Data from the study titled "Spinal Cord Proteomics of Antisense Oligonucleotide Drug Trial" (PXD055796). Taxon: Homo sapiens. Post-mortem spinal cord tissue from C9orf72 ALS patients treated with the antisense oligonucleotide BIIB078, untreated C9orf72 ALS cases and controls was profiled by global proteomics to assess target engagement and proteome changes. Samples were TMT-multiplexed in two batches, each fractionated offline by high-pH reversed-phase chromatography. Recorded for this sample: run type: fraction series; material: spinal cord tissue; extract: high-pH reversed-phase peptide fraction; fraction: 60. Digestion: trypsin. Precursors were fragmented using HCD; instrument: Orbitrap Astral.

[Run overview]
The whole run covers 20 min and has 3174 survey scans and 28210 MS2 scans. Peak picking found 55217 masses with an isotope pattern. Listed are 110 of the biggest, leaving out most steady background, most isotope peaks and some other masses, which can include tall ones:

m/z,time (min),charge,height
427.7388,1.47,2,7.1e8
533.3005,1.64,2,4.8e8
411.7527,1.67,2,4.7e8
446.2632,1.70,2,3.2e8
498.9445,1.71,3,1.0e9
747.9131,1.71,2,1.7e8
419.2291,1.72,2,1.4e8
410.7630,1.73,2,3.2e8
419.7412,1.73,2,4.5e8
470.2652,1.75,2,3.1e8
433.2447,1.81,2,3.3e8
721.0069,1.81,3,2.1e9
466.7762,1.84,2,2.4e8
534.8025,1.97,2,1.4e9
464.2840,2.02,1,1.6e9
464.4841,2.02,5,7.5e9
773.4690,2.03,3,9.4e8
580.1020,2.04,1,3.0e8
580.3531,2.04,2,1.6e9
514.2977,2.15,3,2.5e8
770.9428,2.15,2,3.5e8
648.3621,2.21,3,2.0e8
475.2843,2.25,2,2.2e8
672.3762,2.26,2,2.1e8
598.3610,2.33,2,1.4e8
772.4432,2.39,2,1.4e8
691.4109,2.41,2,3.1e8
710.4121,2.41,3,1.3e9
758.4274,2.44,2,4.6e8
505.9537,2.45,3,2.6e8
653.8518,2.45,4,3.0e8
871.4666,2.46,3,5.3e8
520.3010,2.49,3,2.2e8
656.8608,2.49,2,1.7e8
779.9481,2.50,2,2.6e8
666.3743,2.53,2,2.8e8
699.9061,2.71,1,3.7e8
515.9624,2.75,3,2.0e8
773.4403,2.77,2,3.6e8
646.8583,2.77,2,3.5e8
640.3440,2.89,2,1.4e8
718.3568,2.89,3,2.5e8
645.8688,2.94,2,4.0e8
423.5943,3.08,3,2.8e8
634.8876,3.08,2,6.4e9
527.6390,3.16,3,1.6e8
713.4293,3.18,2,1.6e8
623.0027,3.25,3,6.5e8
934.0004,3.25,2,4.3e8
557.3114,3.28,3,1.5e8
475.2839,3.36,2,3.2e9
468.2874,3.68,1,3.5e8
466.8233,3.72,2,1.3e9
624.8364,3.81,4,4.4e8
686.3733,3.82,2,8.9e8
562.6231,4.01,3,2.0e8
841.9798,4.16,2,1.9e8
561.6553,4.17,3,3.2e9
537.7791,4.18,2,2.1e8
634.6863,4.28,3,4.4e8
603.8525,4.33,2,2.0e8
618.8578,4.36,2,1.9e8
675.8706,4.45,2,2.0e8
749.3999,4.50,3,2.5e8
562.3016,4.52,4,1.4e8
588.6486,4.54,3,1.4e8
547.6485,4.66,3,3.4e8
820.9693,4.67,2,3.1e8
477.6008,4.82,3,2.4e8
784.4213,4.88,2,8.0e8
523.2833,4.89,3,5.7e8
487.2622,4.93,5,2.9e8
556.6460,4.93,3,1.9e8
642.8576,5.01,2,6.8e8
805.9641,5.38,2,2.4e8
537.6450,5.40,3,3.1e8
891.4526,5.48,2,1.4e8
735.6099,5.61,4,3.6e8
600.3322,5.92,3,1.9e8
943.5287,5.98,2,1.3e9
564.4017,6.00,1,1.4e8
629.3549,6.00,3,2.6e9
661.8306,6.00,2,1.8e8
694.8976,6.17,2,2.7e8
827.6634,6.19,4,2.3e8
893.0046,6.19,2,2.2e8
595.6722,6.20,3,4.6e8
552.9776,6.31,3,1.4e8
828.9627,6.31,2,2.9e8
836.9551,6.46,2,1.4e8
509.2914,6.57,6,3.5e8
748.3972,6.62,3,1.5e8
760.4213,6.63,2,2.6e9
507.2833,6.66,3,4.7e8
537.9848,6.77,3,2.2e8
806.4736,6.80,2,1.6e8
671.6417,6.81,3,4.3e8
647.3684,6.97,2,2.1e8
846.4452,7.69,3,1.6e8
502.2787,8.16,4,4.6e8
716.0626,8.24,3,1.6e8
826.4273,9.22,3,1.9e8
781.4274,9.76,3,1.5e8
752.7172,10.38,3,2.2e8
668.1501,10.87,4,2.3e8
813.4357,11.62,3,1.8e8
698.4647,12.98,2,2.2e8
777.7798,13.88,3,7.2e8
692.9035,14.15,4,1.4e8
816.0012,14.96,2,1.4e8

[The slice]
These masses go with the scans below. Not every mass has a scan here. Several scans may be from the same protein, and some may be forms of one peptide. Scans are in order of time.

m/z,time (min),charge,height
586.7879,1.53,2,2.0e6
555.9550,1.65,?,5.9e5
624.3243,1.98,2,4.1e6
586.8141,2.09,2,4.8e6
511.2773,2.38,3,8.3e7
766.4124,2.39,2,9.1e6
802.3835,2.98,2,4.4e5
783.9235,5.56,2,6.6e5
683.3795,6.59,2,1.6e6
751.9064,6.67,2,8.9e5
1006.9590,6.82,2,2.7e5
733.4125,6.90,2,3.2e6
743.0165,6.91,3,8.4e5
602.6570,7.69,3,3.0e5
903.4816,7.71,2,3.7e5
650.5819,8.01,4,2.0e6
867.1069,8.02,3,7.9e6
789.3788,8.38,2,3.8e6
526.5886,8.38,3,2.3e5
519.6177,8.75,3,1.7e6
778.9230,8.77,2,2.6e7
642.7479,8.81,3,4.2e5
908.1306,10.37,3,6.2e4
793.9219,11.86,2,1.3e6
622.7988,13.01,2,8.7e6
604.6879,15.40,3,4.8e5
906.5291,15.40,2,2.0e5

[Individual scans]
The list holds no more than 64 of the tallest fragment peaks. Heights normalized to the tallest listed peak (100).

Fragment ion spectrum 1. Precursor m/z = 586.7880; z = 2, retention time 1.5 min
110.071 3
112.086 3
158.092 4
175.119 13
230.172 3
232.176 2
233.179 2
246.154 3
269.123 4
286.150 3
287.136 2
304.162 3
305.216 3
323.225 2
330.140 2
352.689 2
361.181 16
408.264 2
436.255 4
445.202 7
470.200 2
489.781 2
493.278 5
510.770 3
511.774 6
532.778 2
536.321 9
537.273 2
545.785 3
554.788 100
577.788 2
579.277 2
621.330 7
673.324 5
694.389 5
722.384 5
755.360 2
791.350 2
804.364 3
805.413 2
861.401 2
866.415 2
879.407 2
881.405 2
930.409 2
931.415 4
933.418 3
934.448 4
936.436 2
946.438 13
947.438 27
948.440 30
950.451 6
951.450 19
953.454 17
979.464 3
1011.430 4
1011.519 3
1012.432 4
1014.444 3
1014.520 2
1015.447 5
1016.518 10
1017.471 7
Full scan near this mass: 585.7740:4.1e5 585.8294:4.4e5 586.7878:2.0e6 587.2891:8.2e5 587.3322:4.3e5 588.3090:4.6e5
Sequence: (tmtpro)-MGQTM(ox)ER - 90%
Fragment ions:
112.086	imm(R-NH3)
158.092	y1-NH3
175.119	y1
286.150	y2-H2O
287.136	y2-NH3
304.162	y2
305.216	whole tag
408.264	a1
436.255	b1
493.278	b2
554.788	prec-CH4SO²⁺
577.788	prec-H2O²⁺
621.330	b3
673.324	y6-CH4SO
694.389	a4
722.384	b4

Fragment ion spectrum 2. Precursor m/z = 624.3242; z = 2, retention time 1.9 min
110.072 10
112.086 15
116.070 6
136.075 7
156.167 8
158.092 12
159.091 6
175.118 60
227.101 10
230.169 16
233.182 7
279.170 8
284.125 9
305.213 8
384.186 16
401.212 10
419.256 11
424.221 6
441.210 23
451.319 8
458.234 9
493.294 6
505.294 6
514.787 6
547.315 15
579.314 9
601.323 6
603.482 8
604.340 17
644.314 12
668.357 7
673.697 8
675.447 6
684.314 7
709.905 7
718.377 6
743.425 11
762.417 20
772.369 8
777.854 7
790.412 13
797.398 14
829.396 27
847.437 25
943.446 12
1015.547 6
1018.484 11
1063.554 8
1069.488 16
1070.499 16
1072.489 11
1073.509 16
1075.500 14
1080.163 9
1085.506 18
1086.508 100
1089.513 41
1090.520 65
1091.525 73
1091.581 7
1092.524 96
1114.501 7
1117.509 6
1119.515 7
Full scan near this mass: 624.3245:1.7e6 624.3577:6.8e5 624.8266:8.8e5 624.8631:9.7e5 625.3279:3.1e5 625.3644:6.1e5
Sequence: (tmtpro)-NGAGWGPER - 99%
Fragment ions:
112.086	imm(R-NH3)
158.092	y1-NH3
159.091	imm(W)
175.118	y1
284.125	int(GPE)
305.213	whole tag
384.186	y3-NH3
401.212	y3
419.256	b1
441.210	y4-NH3
458.234	y4
547.315	b3
604.340	b4
644.314	y5
684.314	y6-NH3
762.417	a5
772.369	y7
790.412	b5
829.396	y8
847.437	b6

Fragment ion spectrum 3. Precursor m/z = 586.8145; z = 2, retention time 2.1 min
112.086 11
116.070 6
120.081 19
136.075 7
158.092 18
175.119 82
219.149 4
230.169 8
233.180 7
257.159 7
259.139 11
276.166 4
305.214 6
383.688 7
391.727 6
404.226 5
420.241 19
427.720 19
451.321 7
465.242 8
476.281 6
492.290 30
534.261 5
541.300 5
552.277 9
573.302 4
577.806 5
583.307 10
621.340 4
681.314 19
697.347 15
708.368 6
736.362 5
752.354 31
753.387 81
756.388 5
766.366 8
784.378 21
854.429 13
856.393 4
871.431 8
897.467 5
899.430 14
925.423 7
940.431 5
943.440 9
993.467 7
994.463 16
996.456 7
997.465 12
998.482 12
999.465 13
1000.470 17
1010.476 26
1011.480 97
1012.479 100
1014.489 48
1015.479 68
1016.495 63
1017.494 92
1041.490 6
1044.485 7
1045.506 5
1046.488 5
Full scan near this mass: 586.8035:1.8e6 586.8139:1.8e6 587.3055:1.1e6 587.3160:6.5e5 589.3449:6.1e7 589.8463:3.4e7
Sequence: (tmtpro)-DYNSLTR - 99%
Fragment ions:
112.086	imm(R-NH3)
136.075	imm(Y)
158.092	y1-NH3
175.119	y1
259.139	y2-NH3
276.166	y2
305.214	whole tag
420.241	b1
476.281	y4
573.302	y5-NH3
577.806	prec-H2O²⁺
583.307	b2
697.347	b3
736.362	y6-NH3
753.387	y6
756.388	a4
766.366	b4-H2O
784.378	b4
897.467	b5
Likely interfering peptide: (tmtpro)-C(cam)SEAFVR, charge 2, m/z 586.80; its peaks: y4 492.290, b2 552.277, b3 681.314, y6 708.368, b4 752.354, b5 899.430

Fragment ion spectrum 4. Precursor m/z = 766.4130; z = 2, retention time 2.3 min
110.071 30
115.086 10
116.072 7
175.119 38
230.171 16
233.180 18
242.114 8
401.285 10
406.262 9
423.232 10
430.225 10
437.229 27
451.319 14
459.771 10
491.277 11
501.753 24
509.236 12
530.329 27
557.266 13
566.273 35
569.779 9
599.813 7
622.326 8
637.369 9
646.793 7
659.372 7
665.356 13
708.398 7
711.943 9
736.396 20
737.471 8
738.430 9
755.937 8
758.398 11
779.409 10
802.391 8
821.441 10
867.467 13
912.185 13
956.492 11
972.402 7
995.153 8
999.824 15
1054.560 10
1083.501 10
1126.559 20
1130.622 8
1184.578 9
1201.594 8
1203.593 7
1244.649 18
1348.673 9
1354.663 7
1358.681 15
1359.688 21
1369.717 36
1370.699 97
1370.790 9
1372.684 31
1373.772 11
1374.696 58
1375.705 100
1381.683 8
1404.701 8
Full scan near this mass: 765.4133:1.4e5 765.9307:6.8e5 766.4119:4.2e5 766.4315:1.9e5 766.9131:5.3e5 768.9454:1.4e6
Sequence: (tmtpro)-TVC(cam)AHEELLR - 99%
Fragment ions:
110.071	imm(H)
175.119	y1
401.285	y3
406.262	b1
437.229	b5²⁺
501.753	b6²⁺
509.236	int(HEEL)
530.329	y4
557.266	b7-H2O²⁺
566.273	b7²⁺
637.369	a3
659.372	y5
665.356	b3
708.398	a4
736.396	b4
779.409	y6-NH3
867.467	y7
1126.559	y9

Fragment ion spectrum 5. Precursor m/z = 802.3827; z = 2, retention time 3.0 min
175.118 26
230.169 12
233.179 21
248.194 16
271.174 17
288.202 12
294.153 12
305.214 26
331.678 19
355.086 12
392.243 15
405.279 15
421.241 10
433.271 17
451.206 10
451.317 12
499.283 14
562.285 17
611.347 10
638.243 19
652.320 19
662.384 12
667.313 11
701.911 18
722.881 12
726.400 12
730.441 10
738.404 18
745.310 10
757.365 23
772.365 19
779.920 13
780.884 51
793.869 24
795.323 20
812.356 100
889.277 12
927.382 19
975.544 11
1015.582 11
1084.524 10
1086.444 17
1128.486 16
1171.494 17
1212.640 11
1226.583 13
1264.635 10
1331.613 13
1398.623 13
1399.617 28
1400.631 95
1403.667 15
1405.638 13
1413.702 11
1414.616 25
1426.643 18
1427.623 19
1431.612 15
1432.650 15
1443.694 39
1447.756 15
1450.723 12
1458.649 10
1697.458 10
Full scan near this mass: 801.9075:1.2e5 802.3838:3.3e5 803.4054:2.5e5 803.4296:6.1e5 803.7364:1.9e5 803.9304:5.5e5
Sequence: (tmtpro)-QSR(cit)DC(cam)FGC(cam)LR - 90%
Fragment ions:
175.118	y1
271.174	y2-NH3
288.202	y2
305.214	whole tag
405.279	a1
433.271	b1
652.320	y5
793.869	prec-NH3²⁺
795.323	y6-NH3
812.356	y6
927.382	y7
1171.494	y9

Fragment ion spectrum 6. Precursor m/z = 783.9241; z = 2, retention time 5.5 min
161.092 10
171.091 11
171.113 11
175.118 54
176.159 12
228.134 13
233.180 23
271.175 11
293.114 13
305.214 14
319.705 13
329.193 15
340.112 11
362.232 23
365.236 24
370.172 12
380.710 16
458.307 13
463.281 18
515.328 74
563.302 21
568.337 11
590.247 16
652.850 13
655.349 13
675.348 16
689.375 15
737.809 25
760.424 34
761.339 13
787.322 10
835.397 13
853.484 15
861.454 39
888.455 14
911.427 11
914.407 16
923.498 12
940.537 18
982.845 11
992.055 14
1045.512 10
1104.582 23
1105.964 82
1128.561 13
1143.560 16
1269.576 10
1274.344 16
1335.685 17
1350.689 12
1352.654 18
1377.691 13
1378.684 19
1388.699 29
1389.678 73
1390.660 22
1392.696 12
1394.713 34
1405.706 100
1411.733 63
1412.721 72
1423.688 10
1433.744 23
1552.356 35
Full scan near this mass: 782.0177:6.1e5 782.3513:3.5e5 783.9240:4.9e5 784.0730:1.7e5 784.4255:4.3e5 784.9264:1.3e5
Sequence: (tmtpro)-GTPEAYEGLGIR - 99%
Fragment ions:
175.118	y1
228.134	int(GLG)
271.175	y2-NH3
305.214	whole tag
362.232	b1
458.307	y4
463.281	b2
515.328	y5
590.247	int(PEAYE)
689.375	b4

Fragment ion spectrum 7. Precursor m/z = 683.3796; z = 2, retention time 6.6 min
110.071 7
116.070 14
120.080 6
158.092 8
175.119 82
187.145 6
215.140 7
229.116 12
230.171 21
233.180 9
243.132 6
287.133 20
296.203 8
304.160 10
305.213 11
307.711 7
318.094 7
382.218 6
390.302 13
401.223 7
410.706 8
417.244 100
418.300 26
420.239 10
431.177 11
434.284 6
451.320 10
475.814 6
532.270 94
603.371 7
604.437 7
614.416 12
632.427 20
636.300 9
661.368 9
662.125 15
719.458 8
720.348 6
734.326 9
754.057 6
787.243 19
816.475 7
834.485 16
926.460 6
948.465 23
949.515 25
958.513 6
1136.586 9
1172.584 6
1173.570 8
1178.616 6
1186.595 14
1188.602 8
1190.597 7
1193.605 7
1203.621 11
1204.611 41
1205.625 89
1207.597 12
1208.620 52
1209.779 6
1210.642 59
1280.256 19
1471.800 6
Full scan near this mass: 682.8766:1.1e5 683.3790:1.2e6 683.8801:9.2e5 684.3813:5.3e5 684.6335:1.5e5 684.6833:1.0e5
Sequence: (tmtpro)-LESLSDLER - 98%
Fragment ions:
158.092	y1-NH3
175.119	y1
287.133	y2-NH3
304.160	y2
305.213	whole tag
390.302	a1
417.244	y3
418.300	b1
532.270	y4
816.475	b5-H2O
834.485	b5
948.465	y8
949.515	b6

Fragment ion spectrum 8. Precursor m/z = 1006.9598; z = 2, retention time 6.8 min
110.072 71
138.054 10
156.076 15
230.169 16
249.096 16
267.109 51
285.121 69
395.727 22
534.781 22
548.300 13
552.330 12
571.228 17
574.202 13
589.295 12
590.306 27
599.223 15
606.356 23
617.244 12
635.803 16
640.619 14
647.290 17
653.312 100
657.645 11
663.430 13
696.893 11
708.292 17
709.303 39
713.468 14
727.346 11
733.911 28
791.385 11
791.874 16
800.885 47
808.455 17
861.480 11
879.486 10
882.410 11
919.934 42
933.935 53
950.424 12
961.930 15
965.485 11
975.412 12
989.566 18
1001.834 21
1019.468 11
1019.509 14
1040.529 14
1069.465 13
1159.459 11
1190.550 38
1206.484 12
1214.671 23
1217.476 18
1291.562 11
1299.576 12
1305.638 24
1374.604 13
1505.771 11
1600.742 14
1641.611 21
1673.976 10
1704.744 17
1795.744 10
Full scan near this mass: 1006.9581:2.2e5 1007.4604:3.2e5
Sequence: (tmtpro)-AMVTTAC(cam)HEFFEHE - 45%
Fragment ions:
110.072	imm(H)
267.109	y2-H2O
285.121	y2
574.202	int(C(cam)HEF)
606.356	b3
653.312	b9²⁺
708.292	y5
791.385	b11-H2O²⁺
808.455	b5
861.480	b6-H2O
879.486	b6
1305.638	b9

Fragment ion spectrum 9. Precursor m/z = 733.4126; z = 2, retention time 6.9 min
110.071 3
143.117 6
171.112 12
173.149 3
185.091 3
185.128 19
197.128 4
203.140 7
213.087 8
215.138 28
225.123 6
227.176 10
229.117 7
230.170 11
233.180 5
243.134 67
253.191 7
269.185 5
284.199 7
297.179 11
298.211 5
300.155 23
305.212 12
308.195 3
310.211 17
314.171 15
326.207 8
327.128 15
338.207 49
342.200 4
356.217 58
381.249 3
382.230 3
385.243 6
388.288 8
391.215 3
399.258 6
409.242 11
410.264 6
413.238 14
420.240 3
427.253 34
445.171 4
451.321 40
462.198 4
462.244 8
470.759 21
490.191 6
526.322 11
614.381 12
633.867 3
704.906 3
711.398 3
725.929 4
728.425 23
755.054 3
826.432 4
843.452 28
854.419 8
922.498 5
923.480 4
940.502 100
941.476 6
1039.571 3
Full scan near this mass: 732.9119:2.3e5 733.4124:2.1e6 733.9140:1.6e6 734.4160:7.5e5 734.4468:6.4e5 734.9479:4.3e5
Sequence: ELLAVPDNYK(tmtpro) - 99%
Fragment ions:
143.117	int(AV-CO)
171.112	int(AV)
185.091	int(PD-CO)
185.128	int(LA)
197.128	int(VP)
213.087	int(PD)
215.138	a2
225.123	b2-H2O
227.176	int(LL)
243.134	b2
298.211	int(LLA)
305.212	whole tag
327.128	int(PDN)
338.207	b3-H2O
356.217	b3
381.249	int(LAVP)
399.258	a4
409.242	b4-H2O
427.253	b4
451.321	y1
462.244	y5-NH3²⁺
470.759	y5²⁺
490.191	int(PDNY)
526.322	b5
614.381	y2
711.398	y3-NH3
728.425	y3
826.432	y4-NH3
843.452	y4
922.498	y5-H2O
923.480	y5-NH3
940.502	y5
1039.571	y6

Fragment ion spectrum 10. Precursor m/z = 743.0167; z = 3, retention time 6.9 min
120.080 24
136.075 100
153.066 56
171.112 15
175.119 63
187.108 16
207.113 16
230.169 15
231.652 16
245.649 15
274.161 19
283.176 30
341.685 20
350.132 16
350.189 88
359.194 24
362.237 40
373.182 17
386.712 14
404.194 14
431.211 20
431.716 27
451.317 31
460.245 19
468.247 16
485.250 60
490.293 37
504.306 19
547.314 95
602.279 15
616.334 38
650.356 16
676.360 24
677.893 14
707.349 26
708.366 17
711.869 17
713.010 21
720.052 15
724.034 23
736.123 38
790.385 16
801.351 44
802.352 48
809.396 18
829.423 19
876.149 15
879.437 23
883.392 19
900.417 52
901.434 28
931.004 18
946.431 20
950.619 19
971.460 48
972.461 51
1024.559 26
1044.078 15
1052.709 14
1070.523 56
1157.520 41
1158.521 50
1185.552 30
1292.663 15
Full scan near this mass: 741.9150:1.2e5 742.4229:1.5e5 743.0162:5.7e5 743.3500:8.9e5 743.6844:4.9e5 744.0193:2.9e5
Sequence: (tmtpro)-GQGC(cam)TAYDVAVNSDFYR - 99%
Fragment ions:
120.080	imm(F)
136.075	imm(Y)
171.112	int(VA)
175.119	y1
350.132	int(AYD)
362.237	b1
485.250	y3
490.293	b2
547.314	b3
707.349	b4
790.385	b5-H2O
801.351	y6
879.437	b6
883.392	y7-NH3
900.417	y7
971.460	y8
972.461	y8 iso1
1070.523	y9
1157.520	b8
1158.521	b8 iso1
1185.552	y10

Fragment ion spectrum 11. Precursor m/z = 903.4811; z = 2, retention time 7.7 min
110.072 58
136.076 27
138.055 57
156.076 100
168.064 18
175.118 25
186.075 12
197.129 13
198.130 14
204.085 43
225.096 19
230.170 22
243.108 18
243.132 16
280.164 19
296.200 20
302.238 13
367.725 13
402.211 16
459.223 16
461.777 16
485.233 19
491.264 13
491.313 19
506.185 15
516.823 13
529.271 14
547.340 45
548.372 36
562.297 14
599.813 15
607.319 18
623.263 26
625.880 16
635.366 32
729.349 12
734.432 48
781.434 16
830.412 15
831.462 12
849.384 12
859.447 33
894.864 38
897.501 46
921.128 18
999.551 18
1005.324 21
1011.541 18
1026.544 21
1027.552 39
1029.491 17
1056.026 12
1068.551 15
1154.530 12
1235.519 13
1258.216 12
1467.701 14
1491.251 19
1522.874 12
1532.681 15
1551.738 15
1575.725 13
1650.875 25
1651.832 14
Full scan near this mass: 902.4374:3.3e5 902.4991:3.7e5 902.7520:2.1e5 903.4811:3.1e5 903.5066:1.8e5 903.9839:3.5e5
Sequence: (tmtpro)-VSSGVYEPVVIESH - 99%
Fragment ions:
110.072	imm(H)
136.076	imm(Y)
156.076	y1
225.096	y2-H2O
243.108	y2
485.233	y4
491.313	b2
635.366	b4
734.432	b5
897.501	b6
1026.544	b7
1650.875	b13

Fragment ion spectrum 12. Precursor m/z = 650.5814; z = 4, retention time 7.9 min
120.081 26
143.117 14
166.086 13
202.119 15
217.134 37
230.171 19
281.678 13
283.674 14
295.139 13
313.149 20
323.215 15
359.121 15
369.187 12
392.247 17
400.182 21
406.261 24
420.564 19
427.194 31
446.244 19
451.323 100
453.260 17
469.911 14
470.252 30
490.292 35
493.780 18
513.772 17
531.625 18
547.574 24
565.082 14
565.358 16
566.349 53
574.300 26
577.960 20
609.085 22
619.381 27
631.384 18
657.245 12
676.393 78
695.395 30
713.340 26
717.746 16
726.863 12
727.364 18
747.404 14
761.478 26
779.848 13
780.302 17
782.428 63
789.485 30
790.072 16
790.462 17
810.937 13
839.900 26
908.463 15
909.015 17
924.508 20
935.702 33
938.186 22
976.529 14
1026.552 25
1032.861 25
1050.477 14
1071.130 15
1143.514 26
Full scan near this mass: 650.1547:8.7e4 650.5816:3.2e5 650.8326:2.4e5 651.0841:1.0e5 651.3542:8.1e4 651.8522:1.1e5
Sequence: (tmtpro)-SIGGGIDQDPSQNPFSEDK(tmtpro) - 99%
Fragment ions:
120.081	imm(F)
283.674	y2²⁺
359.121	int(DQD)
392.247	b1
427.194	int(PSQN)
451.323	y1
513.772	y6²⁺
566.349	y2
619.381	b4
676.393	b5
695.395	y3
726.863	y10²⁺
727.364	y10²⁺ iso1
782.428	y4
789.485	b6
839.900	y12-NH3²⁺
1026.552	y6

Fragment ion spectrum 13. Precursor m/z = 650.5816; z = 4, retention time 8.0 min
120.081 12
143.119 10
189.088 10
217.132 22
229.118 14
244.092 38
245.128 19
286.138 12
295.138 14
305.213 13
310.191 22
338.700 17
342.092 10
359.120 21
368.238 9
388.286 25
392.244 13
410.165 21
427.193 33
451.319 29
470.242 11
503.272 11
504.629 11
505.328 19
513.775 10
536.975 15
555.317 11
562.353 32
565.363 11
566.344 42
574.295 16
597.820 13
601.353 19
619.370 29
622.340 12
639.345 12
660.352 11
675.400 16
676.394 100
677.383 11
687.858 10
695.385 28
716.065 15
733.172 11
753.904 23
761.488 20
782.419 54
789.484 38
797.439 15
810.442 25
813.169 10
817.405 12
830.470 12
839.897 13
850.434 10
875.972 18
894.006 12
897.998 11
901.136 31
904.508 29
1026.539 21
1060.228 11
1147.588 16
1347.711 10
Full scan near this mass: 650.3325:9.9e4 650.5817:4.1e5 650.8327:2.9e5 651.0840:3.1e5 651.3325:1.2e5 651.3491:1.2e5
The same precursor as scan 12 and at about the same time. The peaks in common include scan 12's b5, b6, y1, y2, y3, y4, y6 and y6²⁺.
Sequence: (tmtpro)-SIGGGIDQDPSQNPFSEDK(tmtpro) - 99%
Fragment ions:
120.081	imm(F)
217.132	int(PF-CO)
229.118	int(ID)
244.092	int(DQ)
245.128	int(PF)
286.138	int(GID)
305.213	whole tag
359.120	int(DQD)
392.244	b1
427.193	int(PSQN)
451.319	y1
505.328	b2
513.775	y6²⁺
562.353	b3
566.344	y2
601.353	b4-H2O
619.370	b4
676.394	b5
677.383	y3-H2O
695.385	y3
782.419	y4
789.484	b6
839.897	y12-NH3²⁺
904.508	b7
1026.539	y6
1147.588	b9

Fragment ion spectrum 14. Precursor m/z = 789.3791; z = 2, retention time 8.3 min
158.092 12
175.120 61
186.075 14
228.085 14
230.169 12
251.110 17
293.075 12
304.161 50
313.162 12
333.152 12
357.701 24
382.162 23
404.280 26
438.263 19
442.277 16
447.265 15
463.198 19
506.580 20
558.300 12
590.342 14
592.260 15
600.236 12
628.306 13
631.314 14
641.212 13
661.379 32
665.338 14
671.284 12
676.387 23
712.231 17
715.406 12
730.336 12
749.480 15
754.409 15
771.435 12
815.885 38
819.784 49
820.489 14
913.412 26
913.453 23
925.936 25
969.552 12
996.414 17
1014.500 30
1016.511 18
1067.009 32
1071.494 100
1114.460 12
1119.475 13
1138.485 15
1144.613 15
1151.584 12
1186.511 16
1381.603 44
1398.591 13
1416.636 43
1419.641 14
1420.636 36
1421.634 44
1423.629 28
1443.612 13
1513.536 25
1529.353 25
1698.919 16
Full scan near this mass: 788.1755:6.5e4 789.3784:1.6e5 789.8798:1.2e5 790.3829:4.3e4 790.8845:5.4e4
Sequence: (tmtpro)-SDSAFFWEER - 98%
Fragment ions:
158.092	y1-NH3
175.120	y1
304.161	y2
665.338	b4
913.412	y6
1071.494	y8
1186.511	y9

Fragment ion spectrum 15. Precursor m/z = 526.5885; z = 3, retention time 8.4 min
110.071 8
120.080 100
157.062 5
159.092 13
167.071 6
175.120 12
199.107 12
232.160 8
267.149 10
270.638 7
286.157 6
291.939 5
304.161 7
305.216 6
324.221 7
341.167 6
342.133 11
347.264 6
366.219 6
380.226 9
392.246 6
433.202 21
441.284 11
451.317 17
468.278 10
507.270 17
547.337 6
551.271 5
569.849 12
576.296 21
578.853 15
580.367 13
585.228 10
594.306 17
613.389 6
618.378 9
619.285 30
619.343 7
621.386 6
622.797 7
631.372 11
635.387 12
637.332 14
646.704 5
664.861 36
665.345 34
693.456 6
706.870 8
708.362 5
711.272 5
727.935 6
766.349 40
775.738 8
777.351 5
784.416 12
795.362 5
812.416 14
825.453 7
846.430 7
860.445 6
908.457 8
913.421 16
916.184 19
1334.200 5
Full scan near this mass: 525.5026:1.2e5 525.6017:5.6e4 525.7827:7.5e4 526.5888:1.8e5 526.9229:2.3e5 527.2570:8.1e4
Same neutral mass as scan 14, in a different charge state and at about the same time. Shared peaks include scan 14's b4, y1, y2 and y6.
Sequence: (tmtpro)-SDSAFFWEER - 99%
Fragment ions:
120.080	imm(F)
159.092	imm(W)
175.120	y1
304.161	y2
305.216	whole tag
392.246	b1
433.202	y3
507.270	b2
576.296	b3-H2O
594.306	b3
619.285	y4
665.345	b4
766.349	y5
784.416	a5
812.416	b5
913.421	y6

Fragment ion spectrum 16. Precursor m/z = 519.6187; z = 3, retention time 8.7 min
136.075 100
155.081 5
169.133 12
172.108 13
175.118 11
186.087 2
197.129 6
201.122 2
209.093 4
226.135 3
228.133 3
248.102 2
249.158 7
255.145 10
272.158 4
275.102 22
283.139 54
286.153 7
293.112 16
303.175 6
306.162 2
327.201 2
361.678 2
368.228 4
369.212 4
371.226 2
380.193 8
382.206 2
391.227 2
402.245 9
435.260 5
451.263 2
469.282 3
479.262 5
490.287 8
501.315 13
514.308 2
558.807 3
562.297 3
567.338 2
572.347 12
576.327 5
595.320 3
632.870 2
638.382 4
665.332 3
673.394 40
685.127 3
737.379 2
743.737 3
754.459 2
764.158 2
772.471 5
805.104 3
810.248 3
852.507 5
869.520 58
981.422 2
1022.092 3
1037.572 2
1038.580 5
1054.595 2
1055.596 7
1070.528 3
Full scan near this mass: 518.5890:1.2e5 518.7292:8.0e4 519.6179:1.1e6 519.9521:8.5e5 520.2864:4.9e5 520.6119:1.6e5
Sequence: (ac)-SYIPGQPVTAVVQR - 99%
Fragment ions:
136.075	imm(Y)
155.081	int(PG)
169.133	int(PV-CO)
175.118	y1
186.087	int(GQ)
197.129	int(PV)
201.122	int(VT)
228.133	int(VQ)
272.158	int(VTA)
275.102	b2-H2O
283.139	int(PGQ)
286.153	y2-NH3
293.112	b2
303.175	y2
327.201	int(VVQ)
369.212	int(PVTA)
371.226	int(VTAV)
380.193	int(PGQP)
382.206	int(GQPV)
402.245	y3
435.260	y8²⁺
479.262	int(PGQPV)
490.287	y9-H2O²⁺
501.315	y4
572.347	y5
576.327	y11²⁺
632.870	y12²⁺
673.394	y6
754.459	y7-H2O
772.471	y7
869.520	y8
1037.572	y10-NH3
1054.595	y10

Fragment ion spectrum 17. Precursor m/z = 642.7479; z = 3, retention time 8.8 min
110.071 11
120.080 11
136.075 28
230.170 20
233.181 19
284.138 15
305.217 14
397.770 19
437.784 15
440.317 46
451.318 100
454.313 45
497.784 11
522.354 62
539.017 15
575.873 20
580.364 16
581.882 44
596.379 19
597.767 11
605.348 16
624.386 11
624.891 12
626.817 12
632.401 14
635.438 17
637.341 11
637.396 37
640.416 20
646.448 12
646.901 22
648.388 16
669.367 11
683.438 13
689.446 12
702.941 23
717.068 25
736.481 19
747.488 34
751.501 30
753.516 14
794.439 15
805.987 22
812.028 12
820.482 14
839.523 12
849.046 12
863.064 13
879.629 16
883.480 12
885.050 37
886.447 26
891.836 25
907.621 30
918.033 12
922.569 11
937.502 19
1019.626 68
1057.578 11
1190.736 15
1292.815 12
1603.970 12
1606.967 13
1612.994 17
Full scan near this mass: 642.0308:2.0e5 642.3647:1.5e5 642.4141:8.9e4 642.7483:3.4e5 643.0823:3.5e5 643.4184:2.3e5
Sequence: (tmtpro)-K(tmtpro)GLPWTLAK(tmtpro) - 99%
Fragment ions:
397.770	b2²⁺
451.318	y1
454.313	b3²⁺
522.354	y2
635.438	y3
637.396	b6-H2O²⁺
702.941	b7²⁺
736.481	y4
879.629	a3
907.621	b3
922.569	y5
1019.626	y6
1190.736	b5

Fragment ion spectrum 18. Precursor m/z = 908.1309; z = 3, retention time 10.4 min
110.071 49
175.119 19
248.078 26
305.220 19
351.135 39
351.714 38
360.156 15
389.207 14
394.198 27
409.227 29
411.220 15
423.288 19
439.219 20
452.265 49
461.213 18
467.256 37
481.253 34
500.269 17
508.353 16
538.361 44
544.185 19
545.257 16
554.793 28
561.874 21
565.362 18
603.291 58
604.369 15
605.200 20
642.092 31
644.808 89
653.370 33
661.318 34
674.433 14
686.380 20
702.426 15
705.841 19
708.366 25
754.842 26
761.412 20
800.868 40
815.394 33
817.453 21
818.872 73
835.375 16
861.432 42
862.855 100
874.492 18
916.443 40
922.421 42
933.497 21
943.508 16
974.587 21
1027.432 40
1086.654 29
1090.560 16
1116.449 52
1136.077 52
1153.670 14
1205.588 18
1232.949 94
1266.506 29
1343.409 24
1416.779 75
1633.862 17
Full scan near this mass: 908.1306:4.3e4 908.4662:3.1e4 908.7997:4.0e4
Sequence: (tmtpro)-FIHDGSEDTSDQLVLEVSVTAR - 99%
Fragment ions:
110.071	imm(H)
175.119	y1
351.714	b3²⁺
409.227	b4²⁺
481.253	b6²⁺
565.362	b2
603.291	b8²⁺
644.808	b9-H2O²⁺
674.433	a3
702.426	b3
754.842	b11²⁺
761.412	y7
817.453	b4
818.872	b12²⁺
874.492	b5
916.443	b14-NH3²⁺
943.508	b6-H2O
1086.654	y10
1090.560	b7
1136.077	y21²⁺
1205.588	b8
1416.779	y13

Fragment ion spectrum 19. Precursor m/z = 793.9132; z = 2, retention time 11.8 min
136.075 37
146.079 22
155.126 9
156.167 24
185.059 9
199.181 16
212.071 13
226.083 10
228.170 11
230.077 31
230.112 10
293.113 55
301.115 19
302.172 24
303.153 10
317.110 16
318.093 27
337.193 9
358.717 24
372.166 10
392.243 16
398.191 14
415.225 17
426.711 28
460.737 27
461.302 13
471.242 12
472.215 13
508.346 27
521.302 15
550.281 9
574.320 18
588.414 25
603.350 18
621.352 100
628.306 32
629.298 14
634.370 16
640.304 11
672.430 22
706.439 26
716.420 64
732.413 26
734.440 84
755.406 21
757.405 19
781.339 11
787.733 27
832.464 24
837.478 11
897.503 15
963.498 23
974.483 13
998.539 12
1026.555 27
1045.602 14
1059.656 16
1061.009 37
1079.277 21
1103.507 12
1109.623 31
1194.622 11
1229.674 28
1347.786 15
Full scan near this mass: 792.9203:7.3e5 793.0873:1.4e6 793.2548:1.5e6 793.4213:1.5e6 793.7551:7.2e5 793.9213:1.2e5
Sequence: (tmtpro)-SQTIYEIIDNS - 95%
Fragment ions:
136.075	imm(Y)
317.110	y3-H2O
318.093	y3-NH3
392.243	b1
603.350	b3-H2O
621.352	b3
706.439	a4
716.420	b4-H2O
734.440	b4
897.503	b5
1026.555	b6

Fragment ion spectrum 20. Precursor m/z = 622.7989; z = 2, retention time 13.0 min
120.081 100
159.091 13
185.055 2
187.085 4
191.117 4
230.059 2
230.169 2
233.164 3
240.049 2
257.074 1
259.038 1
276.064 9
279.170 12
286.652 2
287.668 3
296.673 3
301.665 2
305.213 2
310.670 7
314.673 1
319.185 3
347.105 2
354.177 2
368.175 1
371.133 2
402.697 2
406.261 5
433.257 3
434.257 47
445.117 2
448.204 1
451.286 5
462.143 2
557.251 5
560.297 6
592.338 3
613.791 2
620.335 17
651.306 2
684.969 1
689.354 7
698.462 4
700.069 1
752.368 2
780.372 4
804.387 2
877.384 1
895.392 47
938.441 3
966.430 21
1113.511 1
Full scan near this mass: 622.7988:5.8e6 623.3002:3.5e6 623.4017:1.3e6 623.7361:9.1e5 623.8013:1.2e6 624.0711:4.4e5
Sequence: (tmtpro)-EWC(cam)DAFL - 99%
Fragment ions:
120.081	imm(F)
159.091	imm(W)
276.064	int(C(cam)D)
279.170	y2
305.213	whole tag
347.105	int(C(cam)DA)
406.261	a1
434.257	b1
462.143	int(WC(cam)D)
592.338	a2
613.791	prec-H2O²⁺
620.335	b2
752.368	a3
780.372	b3
877.384	b4-H2O
895.392	b4
938.441	a5
966.430	b5

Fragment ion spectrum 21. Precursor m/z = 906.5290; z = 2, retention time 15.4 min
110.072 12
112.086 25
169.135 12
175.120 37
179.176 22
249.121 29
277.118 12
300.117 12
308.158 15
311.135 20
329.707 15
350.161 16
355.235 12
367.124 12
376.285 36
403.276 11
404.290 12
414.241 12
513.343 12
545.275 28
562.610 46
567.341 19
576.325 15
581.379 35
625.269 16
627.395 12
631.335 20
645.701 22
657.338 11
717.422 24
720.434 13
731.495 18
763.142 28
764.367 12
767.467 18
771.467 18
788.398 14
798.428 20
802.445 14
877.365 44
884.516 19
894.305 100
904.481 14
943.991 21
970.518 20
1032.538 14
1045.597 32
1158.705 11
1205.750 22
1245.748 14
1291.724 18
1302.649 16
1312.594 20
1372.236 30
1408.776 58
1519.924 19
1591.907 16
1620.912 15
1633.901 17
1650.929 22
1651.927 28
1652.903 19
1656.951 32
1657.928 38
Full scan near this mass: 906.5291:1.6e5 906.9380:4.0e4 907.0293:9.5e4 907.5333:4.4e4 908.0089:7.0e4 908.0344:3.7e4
Sequence: (tmtpro)-VYSLIQSLTSQIR - 99%
Fragment ions:
112.086	imm(R-NH3)
175.120	y1
376.285	a1
404.290	b1
567.341	b2
717.422	y6
767.467	b4
1045.597	y9
1158.705	y10
1408.776	y12
1620.912	b12-NH3

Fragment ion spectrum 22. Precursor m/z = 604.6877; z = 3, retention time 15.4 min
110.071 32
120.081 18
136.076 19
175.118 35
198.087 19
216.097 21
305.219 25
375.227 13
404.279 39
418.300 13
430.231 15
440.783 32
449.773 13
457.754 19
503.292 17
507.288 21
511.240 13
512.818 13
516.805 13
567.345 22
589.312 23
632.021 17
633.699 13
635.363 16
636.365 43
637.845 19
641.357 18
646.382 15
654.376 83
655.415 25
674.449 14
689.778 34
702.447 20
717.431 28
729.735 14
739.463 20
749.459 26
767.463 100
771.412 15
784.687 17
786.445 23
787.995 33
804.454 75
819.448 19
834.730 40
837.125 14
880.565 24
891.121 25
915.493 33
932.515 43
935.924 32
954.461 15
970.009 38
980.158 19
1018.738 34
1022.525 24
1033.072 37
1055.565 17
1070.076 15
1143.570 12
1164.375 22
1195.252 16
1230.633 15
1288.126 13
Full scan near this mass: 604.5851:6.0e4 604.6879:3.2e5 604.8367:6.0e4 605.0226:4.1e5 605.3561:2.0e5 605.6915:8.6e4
Same neutral mass as scan 21, in a different charge state and at about the same time. Recurring here: that scan's b1, b2, b4 and y1.
Sequence: (tmtpro)-VYSLIQSLTSQIR - 99%
Fragment ions:
136.076	imm(Y)
175.118	y1
404.279	b1
430.231	int(QSLT)
457.754	y8-H2O²⁺
503.292	y4
567.345	b2
636.365	b3-H2O
654.376	b3
739.463	a4
767.463	b4
786.445	y7-H2O
804.454	y7
915.493	y8-NH3
932.515	y8

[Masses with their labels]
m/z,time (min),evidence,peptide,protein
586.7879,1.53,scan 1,(tmtpro)-MGQTM(ox)ER,HNRNPM
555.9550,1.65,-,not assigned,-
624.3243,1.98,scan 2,(tmtpro)-NGAGWGPER,ITGB4
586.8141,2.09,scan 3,(tmtpro)-DYNSLTR,ITGB4
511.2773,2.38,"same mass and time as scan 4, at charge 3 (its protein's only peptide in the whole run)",(tmtpro)-TVC(cam)AHEELLR,MFAP2 (rests on one peptide)
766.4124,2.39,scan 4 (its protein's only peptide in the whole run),(tmtpro)-TVC(cam)AHEELLR,MFAP2 (rests on one peptide)
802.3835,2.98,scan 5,(tmtpro)-QSR(cit)DC(cam)FGC(cam)LR,BANF1
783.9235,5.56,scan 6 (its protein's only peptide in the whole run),(tmtpro)-GTPEAYEGLGIR,DUSP26 (rests on one peptide)
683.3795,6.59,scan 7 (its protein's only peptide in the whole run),(tmtpro)-LESLSDLER,KDM5B (rests on one peptide)
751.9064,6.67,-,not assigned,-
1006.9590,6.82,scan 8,(tmtpro)-AMVTTAC(cam)HEFFEHE (only a guess),"S100B, if the peptide is right"
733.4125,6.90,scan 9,ELLAVPDNYK(tmtpro),PSAT1
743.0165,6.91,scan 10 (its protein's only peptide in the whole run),(tmtpro)-GQGC(cam)TAYDVAVNSDFYR,PIH1D1 (rests on one peptide)
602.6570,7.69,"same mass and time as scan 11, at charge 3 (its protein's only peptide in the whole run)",(tmtpro)-VSSGVYEPVVIESH,EEIG1 (rests on one peptide)
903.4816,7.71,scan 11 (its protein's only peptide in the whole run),(tmtpro)-VSSGVYEPVVIESH,EEIG1 (rests on one peptide)
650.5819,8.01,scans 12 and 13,(tmtpro)-SIGGGIDQDPSQNPFSEDK(tmtpro),TAX1BP3
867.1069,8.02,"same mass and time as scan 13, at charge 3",(tmtpro)-SIGGGIDQDPSQNPFSEDK(tmtpro),TAX1BP3
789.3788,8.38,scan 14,(tmtpro)-SDSAFFWEER,ROCK2 (or a close relative)
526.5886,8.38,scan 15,(tmtpro)-SDSAFFWEER,ROCK2 (or a close relative)
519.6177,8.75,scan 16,(ac)-SYIPGQPVTAVVQR,TAX1BP3
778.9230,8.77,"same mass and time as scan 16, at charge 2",(ac)-SYIPGQPVTAVVQR,TAX1BP3
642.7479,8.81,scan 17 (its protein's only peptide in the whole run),(tmtpro)-K(tmtpro)GLPWTLAK(tmtpro),FAHD1 (rests on one peptide)
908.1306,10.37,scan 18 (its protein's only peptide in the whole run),(tmtpro)-FIHDGSEDTSDQLVLEVSVTAR,CSPG4 (rests on one peptide)
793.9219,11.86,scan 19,(tmtpro)-SQTIYEIIDNS,PSAT1
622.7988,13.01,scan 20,(tmtpro)-EWC(cam)DAFL,BANF1
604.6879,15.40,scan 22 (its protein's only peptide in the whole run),(tmtpro)-VYSLIQSLTSQIR,PPIP5K2 (rests on one peptide)
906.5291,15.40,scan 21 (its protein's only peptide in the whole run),(tmtpro)-VYSLIQSLTSQIR,PPIP5K2 (rests on one peptide)

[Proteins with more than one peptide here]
- Scans 2 and 3: 2 peptides of Integrin beta-4 (ITGB4, P16144). These scans cover residues 1302-1310 and 1491-1497 of its 1822 residues.
- Scans 5 and 20: 2 peptides of Barrier-to-autointegration factor (BANF1, O75531). These scans cover residues 73-89 of its 89 residues.
- Scans 9 and 19: 2 peptides of Phosphoserine aminotransferase (PSAT1, Q9Y617). These scans cover residues 62-71 and 275-285 of its 370 residues.
- Scans 12, 13 and 16: 2 peptides of Tax1-binding protein 3 (TAX1BP3, O14907). These scans cover residues 2-15 and 32-50 of its 124 residues.